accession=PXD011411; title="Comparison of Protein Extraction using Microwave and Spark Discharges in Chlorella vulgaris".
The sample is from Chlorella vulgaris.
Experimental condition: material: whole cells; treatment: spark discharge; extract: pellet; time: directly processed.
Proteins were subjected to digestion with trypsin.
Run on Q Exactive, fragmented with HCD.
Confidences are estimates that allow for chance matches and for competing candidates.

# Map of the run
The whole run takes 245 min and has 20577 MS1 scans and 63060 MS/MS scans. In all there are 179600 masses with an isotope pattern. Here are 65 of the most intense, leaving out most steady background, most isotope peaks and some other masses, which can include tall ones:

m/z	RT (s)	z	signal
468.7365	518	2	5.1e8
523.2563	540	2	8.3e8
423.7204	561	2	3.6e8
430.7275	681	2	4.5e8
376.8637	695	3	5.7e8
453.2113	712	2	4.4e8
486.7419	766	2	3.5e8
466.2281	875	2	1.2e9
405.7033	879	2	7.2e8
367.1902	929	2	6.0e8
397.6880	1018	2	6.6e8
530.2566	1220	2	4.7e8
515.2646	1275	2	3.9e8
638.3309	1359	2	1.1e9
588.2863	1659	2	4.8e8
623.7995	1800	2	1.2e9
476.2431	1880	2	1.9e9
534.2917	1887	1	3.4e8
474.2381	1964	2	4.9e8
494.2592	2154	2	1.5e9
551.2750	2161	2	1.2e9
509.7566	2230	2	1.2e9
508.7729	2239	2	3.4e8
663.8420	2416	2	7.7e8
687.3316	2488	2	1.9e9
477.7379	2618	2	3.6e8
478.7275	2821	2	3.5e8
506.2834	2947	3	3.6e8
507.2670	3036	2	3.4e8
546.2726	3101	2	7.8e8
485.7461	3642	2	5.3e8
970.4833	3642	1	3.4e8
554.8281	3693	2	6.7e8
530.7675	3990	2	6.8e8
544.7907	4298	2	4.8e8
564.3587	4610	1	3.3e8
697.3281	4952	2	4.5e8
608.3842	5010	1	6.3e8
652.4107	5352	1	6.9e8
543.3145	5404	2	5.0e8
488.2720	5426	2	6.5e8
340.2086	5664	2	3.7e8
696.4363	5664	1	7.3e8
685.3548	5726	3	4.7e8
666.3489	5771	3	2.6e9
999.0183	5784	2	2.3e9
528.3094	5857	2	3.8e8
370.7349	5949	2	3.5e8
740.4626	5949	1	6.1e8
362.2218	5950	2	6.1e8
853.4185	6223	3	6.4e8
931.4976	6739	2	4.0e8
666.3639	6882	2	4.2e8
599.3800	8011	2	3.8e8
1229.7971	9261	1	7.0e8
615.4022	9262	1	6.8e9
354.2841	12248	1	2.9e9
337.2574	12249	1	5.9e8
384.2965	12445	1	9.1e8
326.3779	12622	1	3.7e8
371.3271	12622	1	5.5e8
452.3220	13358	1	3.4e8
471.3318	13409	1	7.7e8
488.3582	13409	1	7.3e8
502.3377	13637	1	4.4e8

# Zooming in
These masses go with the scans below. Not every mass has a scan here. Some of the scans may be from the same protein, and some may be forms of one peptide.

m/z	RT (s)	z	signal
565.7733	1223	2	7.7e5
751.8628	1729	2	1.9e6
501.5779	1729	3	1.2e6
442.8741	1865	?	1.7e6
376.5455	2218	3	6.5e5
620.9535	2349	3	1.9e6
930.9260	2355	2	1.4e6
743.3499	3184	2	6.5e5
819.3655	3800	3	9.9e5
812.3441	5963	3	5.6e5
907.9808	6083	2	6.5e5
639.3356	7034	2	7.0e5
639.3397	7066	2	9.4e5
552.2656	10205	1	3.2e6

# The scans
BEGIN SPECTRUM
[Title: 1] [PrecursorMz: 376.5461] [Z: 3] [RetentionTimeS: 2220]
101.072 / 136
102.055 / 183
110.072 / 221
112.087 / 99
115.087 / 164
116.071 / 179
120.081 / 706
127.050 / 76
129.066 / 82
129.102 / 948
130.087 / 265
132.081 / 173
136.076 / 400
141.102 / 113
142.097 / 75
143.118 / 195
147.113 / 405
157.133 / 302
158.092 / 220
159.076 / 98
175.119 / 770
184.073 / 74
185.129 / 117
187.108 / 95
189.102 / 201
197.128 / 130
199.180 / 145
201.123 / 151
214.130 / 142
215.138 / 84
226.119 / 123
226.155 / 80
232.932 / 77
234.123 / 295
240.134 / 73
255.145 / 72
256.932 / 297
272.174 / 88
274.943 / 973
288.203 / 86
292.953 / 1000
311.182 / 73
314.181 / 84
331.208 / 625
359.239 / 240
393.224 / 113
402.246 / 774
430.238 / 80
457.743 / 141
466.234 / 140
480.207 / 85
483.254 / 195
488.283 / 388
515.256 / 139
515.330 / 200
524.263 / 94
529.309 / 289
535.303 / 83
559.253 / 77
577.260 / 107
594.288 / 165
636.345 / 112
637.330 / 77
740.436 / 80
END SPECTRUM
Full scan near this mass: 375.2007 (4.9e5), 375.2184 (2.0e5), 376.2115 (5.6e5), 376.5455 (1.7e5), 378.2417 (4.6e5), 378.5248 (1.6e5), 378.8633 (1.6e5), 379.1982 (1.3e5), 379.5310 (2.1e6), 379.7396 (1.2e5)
Peaks accounted for: y1 at 175.119 | y3 at 331.208 | y4 at 402.246 | y5 at 515.330 | y7 at 740.436 | y1-17 at 158.092 | y3-17 at 314.181 | b4-18 at 466.234 | b5-18 at 594.288 | a1 at 102.055 | int(EKPQ) at 483.254 | Q immonium at 101.072 | R-17 immonium at 112.087
Candidate sequences:
- EEKPQLAGVR picked at isotope +1: secure, 99%
From: W2 domain-containing protein (D9Q98_003613, A0A9D4TTE9)

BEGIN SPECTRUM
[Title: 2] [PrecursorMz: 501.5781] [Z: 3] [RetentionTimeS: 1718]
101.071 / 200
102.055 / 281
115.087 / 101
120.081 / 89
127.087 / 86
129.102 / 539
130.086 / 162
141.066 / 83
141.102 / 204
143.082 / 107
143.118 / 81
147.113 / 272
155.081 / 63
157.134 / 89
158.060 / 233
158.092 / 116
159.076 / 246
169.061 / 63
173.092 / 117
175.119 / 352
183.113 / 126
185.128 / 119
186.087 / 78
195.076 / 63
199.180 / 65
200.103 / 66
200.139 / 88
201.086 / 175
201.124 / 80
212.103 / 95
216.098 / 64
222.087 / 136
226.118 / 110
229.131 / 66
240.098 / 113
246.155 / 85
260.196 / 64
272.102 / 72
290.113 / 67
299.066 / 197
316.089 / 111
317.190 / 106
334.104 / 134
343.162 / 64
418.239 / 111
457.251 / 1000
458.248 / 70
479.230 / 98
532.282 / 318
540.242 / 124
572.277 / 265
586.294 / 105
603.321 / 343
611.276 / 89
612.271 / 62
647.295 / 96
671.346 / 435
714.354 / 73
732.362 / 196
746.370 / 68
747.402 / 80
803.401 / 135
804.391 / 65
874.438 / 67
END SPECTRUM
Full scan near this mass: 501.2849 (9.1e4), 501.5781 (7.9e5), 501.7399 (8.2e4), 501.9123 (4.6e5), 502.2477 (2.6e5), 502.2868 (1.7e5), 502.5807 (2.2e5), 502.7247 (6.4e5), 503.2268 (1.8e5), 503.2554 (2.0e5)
Peaks accounted for: y1 at 175.119 | y2 at 246.155 | y3 at 317.190 | y4 at 418.239 | y5 at 532.282 | y6 at 603.321 | y7 at 732.362 | y8 at 803.401 | y9 at 874.438 | b3 at 343.162 | y1-17 at 158.092 | y2-17 at 229.131 | y6-17 at 586.294 | y7-18 at 714.354 | y12-17(2+) at 572.277 | b5-18 at 540.242 | b6-18 at 611.276 | a1 at 101.071 | a2 at 200.139 | E immonium at 102.055
Candidate sequences:
- QVDQSAAAEANTAAR: secure, 99%
From: Uncharacterized protein (D9Q98_007998, A0A9D4YTV4)

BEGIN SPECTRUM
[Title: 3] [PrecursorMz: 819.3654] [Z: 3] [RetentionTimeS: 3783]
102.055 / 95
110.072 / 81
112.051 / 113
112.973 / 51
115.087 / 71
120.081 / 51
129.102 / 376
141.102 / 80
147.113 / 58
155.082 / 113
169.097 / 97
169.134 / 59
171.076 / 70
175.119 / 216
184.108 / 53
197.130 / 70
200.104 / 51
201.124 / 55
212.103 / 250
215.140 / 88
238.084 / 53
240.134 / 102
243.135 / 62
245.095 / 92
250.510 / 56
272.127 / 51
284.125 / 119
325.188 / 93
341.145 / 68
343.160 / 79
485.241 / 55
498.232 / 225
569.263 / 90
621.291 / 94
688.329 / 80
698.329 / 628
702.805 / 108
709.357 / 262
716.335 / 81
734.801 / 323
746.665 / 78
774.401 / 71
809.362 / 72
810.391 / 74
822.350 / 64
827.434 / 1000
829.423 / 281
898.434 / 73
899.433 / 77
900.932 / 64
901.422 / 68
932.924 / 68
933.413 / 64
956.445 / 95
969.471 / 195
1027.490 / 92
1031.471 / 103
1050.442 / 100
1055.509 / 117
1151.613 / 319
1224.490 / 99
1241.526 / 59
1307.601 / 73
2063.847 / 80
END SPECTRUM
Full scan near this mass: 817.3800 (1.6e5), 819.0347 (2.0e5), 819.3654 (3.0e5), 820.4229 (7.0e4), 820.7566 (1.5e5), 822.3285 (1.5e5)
Peaks accounted for: y1 at 147.113 | y7 at 621.291 | y10 at 822.350 | y14 at 1050.442 | y16 at 1224.490 | y18(2+) at 734.801 | b5 at 498.232 | b6 at 569.263 | b7 at 716.335 | b8 at 829.423 | y1-18 at 129.102 | y18-64(2+) at 702.805 | b7-18 at 698.329 | b9-18 at 898.434 | b10-18 at 969.471 | b10-18(2+) at 485.241 | E immonium at 102.055 | H immonium at 110.072 | F immonium at 120.081 | b9-18 13C at 899.433
Candidate sequences:
- SSSHVAFLSAPM[Oxidation]SSGGGGGGSGGSGESK picked at isotope +1: probable, 90%
From: Uncharacterized protein (D9Q98_007998, A0A9D4YTV4)

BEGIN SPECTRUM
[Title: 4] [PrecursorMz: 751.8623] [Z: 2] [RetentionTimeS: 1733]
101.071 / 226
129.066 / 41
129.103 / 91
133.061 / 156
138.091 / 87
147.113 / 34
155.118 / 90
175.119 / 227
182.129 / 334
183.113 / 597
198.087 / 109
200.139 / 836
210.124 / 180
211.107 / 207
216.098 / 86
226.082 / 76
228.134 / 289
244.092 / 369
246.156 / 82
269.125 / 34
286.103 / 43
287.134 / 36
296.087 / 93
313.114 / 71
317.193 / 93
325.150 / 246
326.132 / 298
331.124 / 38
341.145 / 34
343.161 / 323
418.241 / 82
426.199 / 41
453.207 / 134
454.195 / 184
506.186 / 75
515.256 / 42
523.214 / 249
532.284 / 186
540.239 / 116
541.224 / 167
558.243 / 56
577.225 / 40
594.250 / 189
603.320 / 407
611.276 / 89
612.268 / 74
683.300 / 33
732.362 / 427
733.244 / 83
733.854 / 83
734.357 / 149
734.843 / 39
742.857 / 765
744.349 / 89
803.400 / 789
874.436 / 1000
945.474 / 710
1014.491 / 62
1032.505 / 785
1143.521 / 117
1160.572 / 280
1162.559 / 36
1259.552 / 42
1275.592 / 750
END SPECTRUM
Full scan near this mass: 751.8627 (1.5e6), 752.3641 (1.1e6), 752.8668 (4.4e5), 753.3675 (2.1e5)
The same neutral mass as scan 2, in a different charge state and at about the same time. Recurring here: that scan's y2, y3, y4, y5, y6, y7, y8 and y9.
Peaks accounted for: y1 at 175.119 | y2 at 246.156 | y3 at 317.193 | y4 at 418.241 | y5 at 532.284 | y6 at 603.320 | y7 at 732.362 | y8 at 803.400 | y9 at 874.436 | y10 at 945.474 | y11 at 1032.505 | y12 at 1160.572 | y13 at 1275.592 | b2 at 228.134 | b3 at 343.161 | y5-17 at 515.256 | y11-18 at 1014.491 | b2-18 at 210.124 | b2-17 at 211.107 | b3-18 at 325.150 | b3-17 at 326.132 | b4-18 at 453.207 | b4-17 at 454.195 | b5-18 at 540.239 | b5-17 at 541.224 | b6-18 at 611.276 | b6-17 at 612.268 | b7-17 at 683.300 | a1 at 101.071 | a2 at 200.139 | precursor-18(2+) at 742.857 | int(QS-18) at 198.087 | int(QS) at 216.098 | int(DQ) at 244.092 | int(QSA-18) at 269.125 | int(QSA) at 287.134 | int(DQS-18) at 313.114 | int(DQS) at 331.124
Candidate sequences:
- QVDQSAAAEANTAAR: secure, 99%
From: Uncharacterized protein (D9Q98_007998, A0A9D4YTV4)

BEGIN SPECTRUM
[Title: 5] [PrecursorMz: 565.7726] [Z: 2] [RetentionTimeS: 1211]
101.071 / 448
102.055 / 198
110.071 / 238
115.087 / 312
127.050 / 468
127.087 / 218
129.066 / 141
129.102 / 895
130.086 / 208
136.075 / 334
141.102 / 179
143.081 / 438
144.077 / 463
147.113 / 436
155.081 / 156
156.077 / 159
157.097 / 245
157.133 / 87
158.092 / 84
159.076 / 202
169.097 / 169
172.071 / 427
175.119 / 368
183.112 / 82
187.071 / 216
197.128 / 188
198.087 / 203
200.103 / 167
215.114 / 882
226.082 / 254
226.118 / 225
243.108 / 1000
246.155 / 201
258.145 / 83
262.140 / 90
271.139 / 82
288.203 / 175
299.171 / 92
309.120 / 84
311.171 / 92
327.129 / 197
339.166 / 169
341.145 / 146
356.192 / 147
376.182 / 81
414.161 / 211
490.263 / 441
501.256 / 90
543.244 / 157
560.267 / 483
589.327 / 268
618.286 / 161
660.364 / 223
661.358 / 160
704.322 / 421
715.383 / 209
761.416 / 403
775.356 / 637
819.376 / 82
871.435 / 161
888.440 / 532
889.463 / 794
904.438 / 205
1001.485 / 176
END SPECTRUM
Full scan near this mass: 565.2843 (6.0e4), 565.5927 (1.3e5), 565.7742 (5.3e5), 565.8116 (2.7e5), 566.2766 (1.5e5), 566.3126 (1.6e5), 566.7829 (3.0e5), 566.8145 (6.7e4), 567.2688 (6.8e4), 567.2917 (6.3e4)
Peaks accounted for: y1 at 147.113 | y2 at 262.140 | y3 at 376.182 | y5 at 560.267 | y7 at 704.322 | y8 at 775.356 | y9 at 888.440 | b1 at 172.071 | b2 at 243.108 | b3 at 356.192 | y1-18 at 129.102 | y1-17 at 130.086 | y5-17 at 543.244 | b2-17 at 226.082 | b3-17 at 339.166 | a1 at 144.077 | a2 at 215.114 | int(PSND) at 414.161
Candidate sequences:
- [Carbamidomethyl]-NALAGSPSNDK: probable, 85%
From: Uncharacterized protein (D9Q98_007998, A0A9D4YTV4)

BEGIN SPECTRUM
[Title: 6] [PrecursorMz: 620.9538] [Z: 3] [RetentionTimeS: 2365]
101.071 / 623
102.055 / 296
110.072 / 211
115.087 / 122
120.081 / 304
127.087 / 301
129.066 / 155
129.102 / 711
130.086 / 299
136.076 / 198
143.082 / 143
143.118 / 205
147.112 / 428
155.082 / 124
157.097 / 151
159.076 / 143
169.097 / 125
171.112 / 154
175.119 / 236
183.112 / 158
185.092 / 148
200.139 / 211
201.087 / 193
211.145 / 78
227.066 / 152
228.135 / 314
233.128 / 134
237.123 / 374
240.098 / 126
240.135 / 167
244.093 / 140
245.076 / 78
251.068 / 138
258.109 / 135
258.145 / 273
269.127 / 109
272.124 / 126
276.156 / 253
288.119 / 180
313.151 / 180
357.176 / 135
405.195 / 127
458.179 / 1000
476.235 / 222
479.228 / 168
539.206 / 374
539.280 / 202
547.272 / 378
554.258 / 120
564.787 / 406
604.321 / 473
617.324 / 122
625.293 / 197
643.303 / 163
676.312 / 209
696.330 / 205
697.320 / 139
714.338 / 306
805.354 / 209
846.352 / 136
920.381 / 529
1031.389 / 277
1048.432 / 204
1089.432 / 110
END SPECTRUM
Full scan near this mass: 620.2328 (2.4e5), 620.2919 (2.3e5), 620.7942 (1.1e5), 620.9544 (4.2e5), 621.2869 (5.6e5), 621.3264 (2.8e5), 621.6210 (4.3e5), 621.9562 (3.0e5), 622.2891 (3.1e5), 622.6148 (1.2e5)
Peaks accounted for: y1 at 147.112 | y2 at 276.156 | y3 at 405.195 | y4 at 476.235 | y5 at 547.272 | y6 at 676.312 | y7 at 805.354 | y8 at 920.381 | y9 at 1048.432 | b2 at 228.135 | b3 at 357.176 | b6 at 643.303 | b7 at 714.338 | y1-18 at 129.102 | y1-17 at 130.086 | y2-18 at 258.145 | b5-18 at 554.258 | b6-18 at 625.293 | b7-18 at 696.330 | b7-17 at 697.320 | a1 at 101.071 | a2 at 200.139 | int(EAA) at 272.124 | E immonium at 102.055
Candidate sequences:
- QVEQSAAVQDEEAAEEK: secure, 99%
From: Uncharacterized protein (D9Q98_007998, A0A9D4YTV4)

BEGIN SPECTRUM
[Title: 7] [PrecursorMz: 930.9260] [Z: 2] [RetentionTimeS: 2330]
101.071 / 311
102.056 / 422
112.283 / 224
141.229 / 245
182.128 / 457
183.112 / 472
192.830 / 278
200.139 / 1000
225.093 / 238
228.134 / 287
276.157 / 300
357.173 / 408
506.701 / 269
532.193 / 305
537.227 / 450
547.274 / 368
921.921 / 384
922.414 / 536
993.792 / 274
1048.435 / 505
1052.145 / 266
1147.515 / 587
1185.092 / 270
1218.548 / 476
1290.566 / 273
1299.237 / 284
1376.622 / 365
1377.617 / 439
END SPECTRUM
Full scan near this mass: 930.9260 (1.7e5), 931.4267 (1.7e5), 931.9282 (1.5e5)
Same neutral mass as scan 6, in a different charge state. Recurring here: scan 6's b2, b3, y2, y5 and y9.
Peaks accounted for: y2 at 276.157 | y5 at 547.274 | y9 at 1048.435 | y10 at 1147.515 | y11 at 1218.548 | y13 at 1376.622 | b2 at 228.134 | b3 at 357.173 | a1 at 101.071 | a2 at 200.139 | precursor-18(2+) at 921.921 | precursor-17(2+) at 922.414 | E immonium at 102.056 | y13 13C at 1377.617
Candidate sequences:
- QVEQSAAVQDEEAAEEK: secure, 99%
From: Uncharacterized protein (D9Q98_007998, A0A9D4YTV4)

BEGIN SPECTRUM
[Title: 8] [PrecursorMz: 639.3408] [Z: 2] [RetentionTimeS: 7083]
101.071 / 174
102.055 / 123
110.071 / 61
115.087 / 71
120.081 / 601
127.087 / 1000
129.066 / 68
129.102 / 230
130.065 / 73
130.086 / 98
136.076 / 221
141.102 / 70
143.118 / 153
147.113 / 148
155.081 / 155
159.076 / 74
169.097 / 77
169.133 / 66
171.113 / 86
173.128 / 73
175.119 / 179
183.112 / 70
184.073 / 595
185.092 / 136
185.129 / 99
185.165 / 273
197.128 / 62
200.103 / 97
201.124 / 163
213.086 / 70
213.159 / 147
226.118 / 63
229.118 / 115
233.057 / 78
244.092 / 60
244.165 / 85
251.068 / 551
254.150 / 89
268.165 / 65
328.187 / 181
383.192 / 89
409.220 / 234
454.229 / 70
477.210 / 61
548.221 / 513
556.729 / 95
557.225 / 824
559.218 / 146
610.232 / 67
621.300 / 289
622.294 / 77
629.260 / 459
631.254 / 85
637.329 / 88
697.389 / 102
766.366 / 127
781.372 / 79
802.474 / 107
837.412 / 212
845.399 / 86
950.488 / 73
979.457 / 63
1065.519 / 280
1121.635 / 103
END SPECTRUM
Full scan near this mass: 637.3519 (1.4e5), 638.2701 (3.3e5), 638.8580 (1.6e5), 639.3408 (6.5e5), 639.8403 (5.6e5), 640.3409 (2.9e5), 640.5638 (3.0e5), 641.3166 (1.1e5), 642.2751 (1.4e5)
Peaks accounted for: y1 at 175.119 | y3 at 409.220 | y5 at 637.329 | y6 at 766.366 | y7 at 837.412 | y8 at 950.488 | y9 at 1065.519 | b2 at 213.159 | b3 at 328.187 | a2 at 185.165 | E immonium at 102.055 | F immonium at 120.081
Candidate sequences:
- VLDLAELDFSR: secure, 99%
From: W2 domain-containing protein (D9Q98_003613, A0A9D4TTE9)

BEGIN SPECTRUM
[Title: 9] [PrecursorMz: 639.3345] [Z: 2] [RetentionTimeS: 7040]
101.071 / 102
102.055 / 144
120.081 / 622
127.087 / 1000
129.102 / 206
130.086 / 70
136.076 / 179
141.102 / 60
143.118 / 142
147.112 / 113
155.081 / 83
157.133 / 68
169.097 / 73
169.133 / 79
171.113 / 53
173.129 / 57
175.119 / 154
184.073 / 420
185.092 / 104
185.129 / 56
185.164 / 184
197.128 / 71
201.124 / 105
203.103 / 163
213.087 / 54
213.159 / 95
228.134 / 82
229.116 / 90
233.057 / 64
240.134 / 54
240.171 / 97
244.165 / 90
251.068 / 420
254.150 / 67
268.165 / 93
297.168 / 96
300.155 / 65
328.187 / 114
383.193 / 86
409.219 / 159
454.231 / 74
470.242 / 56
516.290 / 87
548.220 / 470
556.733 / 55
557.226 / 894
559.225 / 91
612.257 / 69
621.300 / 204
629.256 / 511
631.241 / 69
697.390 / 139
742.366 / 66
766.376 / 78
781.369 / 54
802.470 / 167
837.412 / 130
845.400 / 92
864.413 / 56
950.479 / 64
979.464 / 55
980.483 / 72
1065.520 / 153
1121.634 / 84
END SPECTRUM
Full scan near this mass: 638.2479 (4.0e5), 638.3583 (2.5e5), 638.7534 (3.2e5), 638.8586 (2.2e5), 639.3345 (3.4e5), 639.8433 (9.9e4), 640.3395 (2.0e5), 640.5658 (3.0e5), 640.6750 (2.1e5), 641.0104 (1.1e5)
Same precursor as scan 8. Shared peaks include scan 8's b2, b3, y1, y3, y6, y7 and y9.
Peaks accounted for: y1 at 175.119 | y3 at 409.219 | y6 at 766.376 | y7 at 837.412 | y9 at 1065.520 | b2 at 213.159 | b3 at 328.187 | a2 at 185.164 | E immonium at 102.055 | F immonium at 120.081
Candidate sequences:
- VLDLAELDFSR: favoured, 70%
From: W2 domain-containing protein (D9Q98_003613, A0A9D4TTE9), if the peptide is right

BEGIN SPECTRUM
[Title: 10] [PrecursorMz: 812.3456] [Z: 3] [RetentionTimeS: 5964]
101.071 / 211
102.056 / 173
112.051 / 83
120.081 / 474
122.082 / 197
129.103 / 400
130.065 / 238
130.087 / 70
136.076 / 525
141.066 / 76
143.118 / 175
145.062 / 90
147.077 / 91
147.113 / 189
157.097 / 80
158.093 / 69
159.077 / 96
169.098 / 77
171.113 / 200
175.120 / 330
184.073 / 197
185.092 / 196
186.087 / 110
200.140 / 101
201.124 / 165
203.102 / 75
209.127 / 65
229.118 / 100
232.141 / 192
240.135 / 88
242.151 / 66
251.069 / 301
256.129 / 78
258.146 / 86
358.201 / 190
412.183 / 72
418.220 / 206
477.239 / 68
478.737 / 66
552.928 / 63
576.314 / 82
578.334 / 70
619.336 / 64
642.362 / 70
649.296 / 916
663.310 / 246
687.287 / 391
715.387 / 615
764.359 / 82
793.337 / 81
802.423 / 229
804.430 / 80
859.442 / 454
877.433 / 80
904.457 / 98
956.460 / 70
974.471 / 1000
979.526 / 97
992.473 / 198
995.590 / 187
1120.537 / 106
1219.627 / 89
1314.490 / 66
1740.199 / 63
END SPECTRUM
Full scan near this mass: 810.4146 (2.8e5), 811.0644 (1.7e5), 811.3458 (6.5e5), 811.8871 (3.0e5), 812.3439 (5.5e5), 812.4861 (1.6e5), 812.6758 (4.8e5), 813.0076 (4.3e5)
Peaks accounted for: y1 at 175.120 | y2 at 232.141 | y3 at 418.220 | y6 at 715.387 | y6(2+) at 358.201 | y7 at 802.423 | y8 at 859.442 | y9 at 974.471 | y1-17 at 158.093 | y9-18 at 956.460 | y9-18(2+) at 478.737
Candidate sequences:
- GGGGGGGNNGGSSSDGDGLN[Deamidated]GSPSLWGR picked at isotope +1: probable, 90%
From: Uncharacterized protein (D9Q98_007998, A0A9D4YTV4)

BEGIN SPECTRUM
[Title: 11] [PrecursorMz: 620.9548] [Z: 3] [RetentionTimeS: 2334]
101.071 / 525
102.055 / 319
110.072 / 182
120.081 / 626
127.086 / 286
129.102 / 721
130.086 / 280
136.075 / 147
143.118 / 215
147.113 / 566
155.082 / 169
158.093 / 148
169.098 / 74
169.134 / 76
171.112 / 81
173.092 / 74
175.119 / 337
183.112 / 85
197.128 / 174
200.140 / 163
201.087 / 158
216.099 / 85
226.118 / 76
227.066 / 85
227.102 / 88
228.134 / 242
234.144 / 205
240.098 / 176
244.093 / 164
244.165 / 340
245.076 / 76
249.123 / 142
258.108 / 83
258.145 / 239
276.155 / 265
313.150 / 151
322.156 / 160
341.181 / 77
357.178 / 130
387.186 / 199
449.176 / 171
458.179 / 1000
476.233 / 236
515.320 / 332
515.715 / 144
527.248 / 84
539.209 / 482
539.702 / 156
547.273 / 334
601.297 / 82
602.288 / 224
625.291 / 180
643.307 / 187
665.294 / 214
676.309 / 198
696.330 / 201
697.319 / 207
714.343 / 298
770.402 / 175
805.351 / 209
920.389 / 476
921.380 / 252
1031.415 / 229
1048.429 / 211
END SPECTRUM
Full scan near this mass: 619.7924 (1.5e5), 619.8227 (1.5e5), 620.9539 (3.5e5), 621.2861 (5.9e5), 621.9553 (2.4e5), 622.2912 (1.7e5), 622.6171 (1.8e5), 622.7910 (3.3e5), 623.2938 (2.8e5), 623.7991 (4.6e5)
The same precursor as scan 6. The peaks in common include that scan's y1, y2, y4, y5, y6, y7, y8 and y9.
Peaks accounted for: y1 at 147.113 | y2 at 276.155 | y4 at 476.233 | y5 at 547.273 | y6 at 676.309 | y7 at 805.351 | y8 at 920.389 | y9 at 1048.429 | b2 at 228.134 | b3 at 357.178 | b6 at 643.307 | b7 at 714.343 | y1-18 at 129.102 | y1-17 at 130.086 | y2-18 at 258.145 | y3-18 at 387.186 | y9-17 at 1031.415 | y9-18(2+) at 515.715 | b6-18 at 625.291 | b7-18 at 696.330 | b7-17 at 697.319 | a1 at 101.071 | a2 at 200.140 | E immonium at 102.055
Candidate sequences:
- QVEQSAAVQDEEAAEEK: secure, 99%
From: Uncharacterized protein (D9Q98_007998, A0A9D4YTV4)

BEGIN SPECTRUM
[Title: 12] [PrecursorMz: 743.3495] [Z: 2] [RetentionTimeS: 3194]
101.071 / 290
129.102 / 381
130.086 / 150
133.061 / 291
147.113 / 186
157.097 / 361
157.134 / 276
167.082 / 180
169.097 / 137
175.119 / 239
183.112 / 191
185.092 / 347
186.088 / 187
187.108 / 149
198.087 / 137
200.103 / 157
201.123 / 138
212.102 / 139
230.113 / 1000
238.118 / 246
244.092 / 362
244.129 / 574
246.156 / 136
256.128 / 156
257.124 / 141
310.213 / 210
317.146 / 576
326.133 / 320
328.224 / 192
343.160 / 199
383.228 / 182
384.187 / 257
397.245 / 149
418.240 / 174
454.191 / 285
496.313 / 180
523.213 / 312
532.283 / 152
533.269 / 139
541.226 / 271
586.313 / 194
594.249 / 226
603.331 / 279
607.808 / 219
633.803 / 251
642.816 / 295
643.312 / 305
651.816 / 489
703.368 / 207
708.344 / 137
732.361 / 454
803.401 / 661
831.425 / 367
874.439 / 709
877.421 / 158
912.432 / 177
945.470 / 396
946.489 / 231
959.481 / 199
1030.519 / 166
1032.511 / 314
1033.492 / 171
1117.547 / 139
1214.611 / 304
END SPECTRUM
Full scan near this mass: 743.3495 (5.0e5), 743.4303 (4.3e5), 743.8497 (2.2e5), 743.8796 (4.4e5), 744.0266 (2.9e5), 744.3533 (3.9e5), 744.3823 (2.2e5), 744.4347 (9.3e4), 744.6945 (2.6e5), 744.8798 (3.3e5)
Compared with scan 4, the neutral mass is about 17.03 Da lighter. The peaks in common include scan 4's y2, y4, y5, y7, y8, y9, y10 and y11. Shifted by that mass: scan 4's b3 to 326.133.
Peaks accounted for: y1 at 175.119 | y2 at 246.156 | y4 at 418.240 | y5 at 532.283 | y7 at 732.361 | y8 at 803.401 | y9 at 874.439 | y10 at 945.470 | y11 at 1032.511 | b3 at 326.133 | b4 at 454.191 | b5 at 541.226 | b5-18 at 523.213 | b6-18 at 594.249 | a2 at 183.112 | int(SAA-18) at 212.102 | int(SAA) at 230.113 | int(TAA) at 244.129 | int(VDQ) at 343.160 | Q immonium at 101.071
Candidate sequences:
- [Gln->pyro-Glu]-QVDQSAAAEANTAAR: secure, 99%
From: Uncharacterized protein (D9Q98_007998, A0A9D4YTV4)

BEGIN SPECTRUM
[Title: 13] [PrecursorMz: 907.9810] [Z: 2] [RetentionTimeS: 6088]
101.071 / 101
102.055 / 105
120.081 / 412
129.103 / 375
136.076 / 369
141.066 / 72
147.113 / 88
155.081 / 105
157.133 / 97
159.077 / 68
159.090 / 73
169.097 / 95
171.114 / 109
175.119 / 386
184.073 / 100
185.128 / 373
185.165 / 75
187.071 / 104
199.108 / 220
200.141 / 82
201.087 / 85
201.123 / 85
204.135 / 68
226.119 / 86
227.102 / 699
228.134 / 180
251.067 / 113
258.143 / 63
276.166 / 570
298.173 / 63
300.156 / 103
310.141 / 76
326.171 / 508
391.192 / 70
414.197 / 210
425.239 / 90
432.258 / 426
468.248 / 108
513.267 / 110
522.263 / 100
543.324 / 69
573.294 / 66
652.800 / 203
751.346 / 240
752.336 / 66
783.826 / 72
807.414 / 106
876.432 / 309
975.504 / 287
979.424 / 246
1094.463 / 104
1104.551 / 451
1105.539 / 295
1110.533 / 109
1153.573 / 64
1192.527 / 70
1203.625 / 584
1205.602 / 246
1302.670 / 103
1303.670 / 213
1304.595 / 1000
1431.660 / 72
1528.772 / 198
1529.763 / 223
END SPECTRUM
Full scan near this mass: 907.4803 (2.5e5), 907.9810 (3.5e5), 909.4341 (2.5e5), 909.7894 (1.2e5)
Peaks accounted for: y1 at 175.119 | y4 at 432.258 | y8 at 876.432 | y9 at 975.504 | y10 at 1104.551 | y11 at 1203.625 | y12 at 1302.670 | y14 at 1528.772 | b2 at 185.128 | a2 at 157.133 | int(GTV) at 258.143 | int(PEV) at 326.171 | int(PEVV) at 425.239 | E immonium at 102.055 | y12 13C at 1303.670 | y14 13C at 1529.763
Candidate sequences:
- IATPEVVEVESLDGTVR picked at isotope +1: secure, 99%
From: Deoxyuridine 5'-triphosphate nucleotidohydrolase (D9Q98_010470, A0A9D4TS25)

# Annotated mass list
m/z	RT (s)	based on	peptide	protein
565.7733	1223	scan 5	[Carbamidomethyl]-NALAGSPSNDK	Uncharacterized protein (A0A9D4YTV4)
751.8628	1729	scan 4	QVDQSAAAEANTAAR	Uncharacterized protein (A0A9D4YTV4)
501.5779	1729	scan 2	QVDQSAAAEANTAAR	Uncharacterized protein (A0A9D4YTV4)
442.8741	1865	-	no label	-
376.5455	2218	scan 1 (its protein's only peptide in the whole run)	EEKPQLAGVR picked at isotope +1	W2 domain-containing protein (A0A9D4TTE9) (rests on one peptide)
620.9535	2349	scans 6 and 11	QVEQSAAVQDEEAAEEK	Uncharacterized protein (A0A9D4YTV4)
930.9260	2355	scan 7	QVEQSAAVQDEEAAEEK	Uncharacterized protein (A0A9D4YTV4)
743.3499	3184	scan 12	[Gln->pyro-Glu]-QVDQSAAAEANTAAR	Uncharacterized protein (A0A9D4YTV4)
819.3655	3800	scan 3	SSSHVAFLSAPM[Oxidation]SSGGGGGGSGGSGESK picked at isotope +1	Uncharacterized protein (A0A9D4YTV4)
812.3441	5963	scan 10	GGGGGGGNNGGSSSDGDGLN[Deamidated]GSPSLWGR picked at isotope +1	Uncharacterized protein (A0A9D4YTV4)
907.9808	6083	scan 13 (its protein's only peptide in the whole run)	IATPEVVEVESLDGTVR picked at isotope +1	Deoxyuridine 5'-triphosphate nucleotidohydrolase (A0A9D4TS25) (rests on one peptide)
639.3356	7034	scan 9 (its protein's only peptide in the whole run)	VLDLAELDFSR (uncertain)	W2 domain-containing protein (A0A9D4TTE9), if the peptide is right (rests on one peptide)
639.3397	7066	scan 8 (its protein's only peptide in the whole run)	VLDLAELDFSR	W2 domain-containing protein (A0A9D4TTE9) (rests on one peptide)
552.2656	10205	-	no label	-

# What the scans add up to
- Scans 1 and 8: 2 peptides of W2 domain-containing protein (D9Q98_003613, A0A9D4TTE9). These scans cover residues 5-14 and 62-72 of its 428 residues. Scan 9 may belong here too.
- Scans 2, 3, 4, 5, 6, 7, 10, 11 and 12: 5 peptides of Uncharacterized protein (D9Q98_007998, A0A9D4YTV4). These scans cover residues 497-513, 559-573, 580-607, 672-699 and 726-736 of its 745 residues.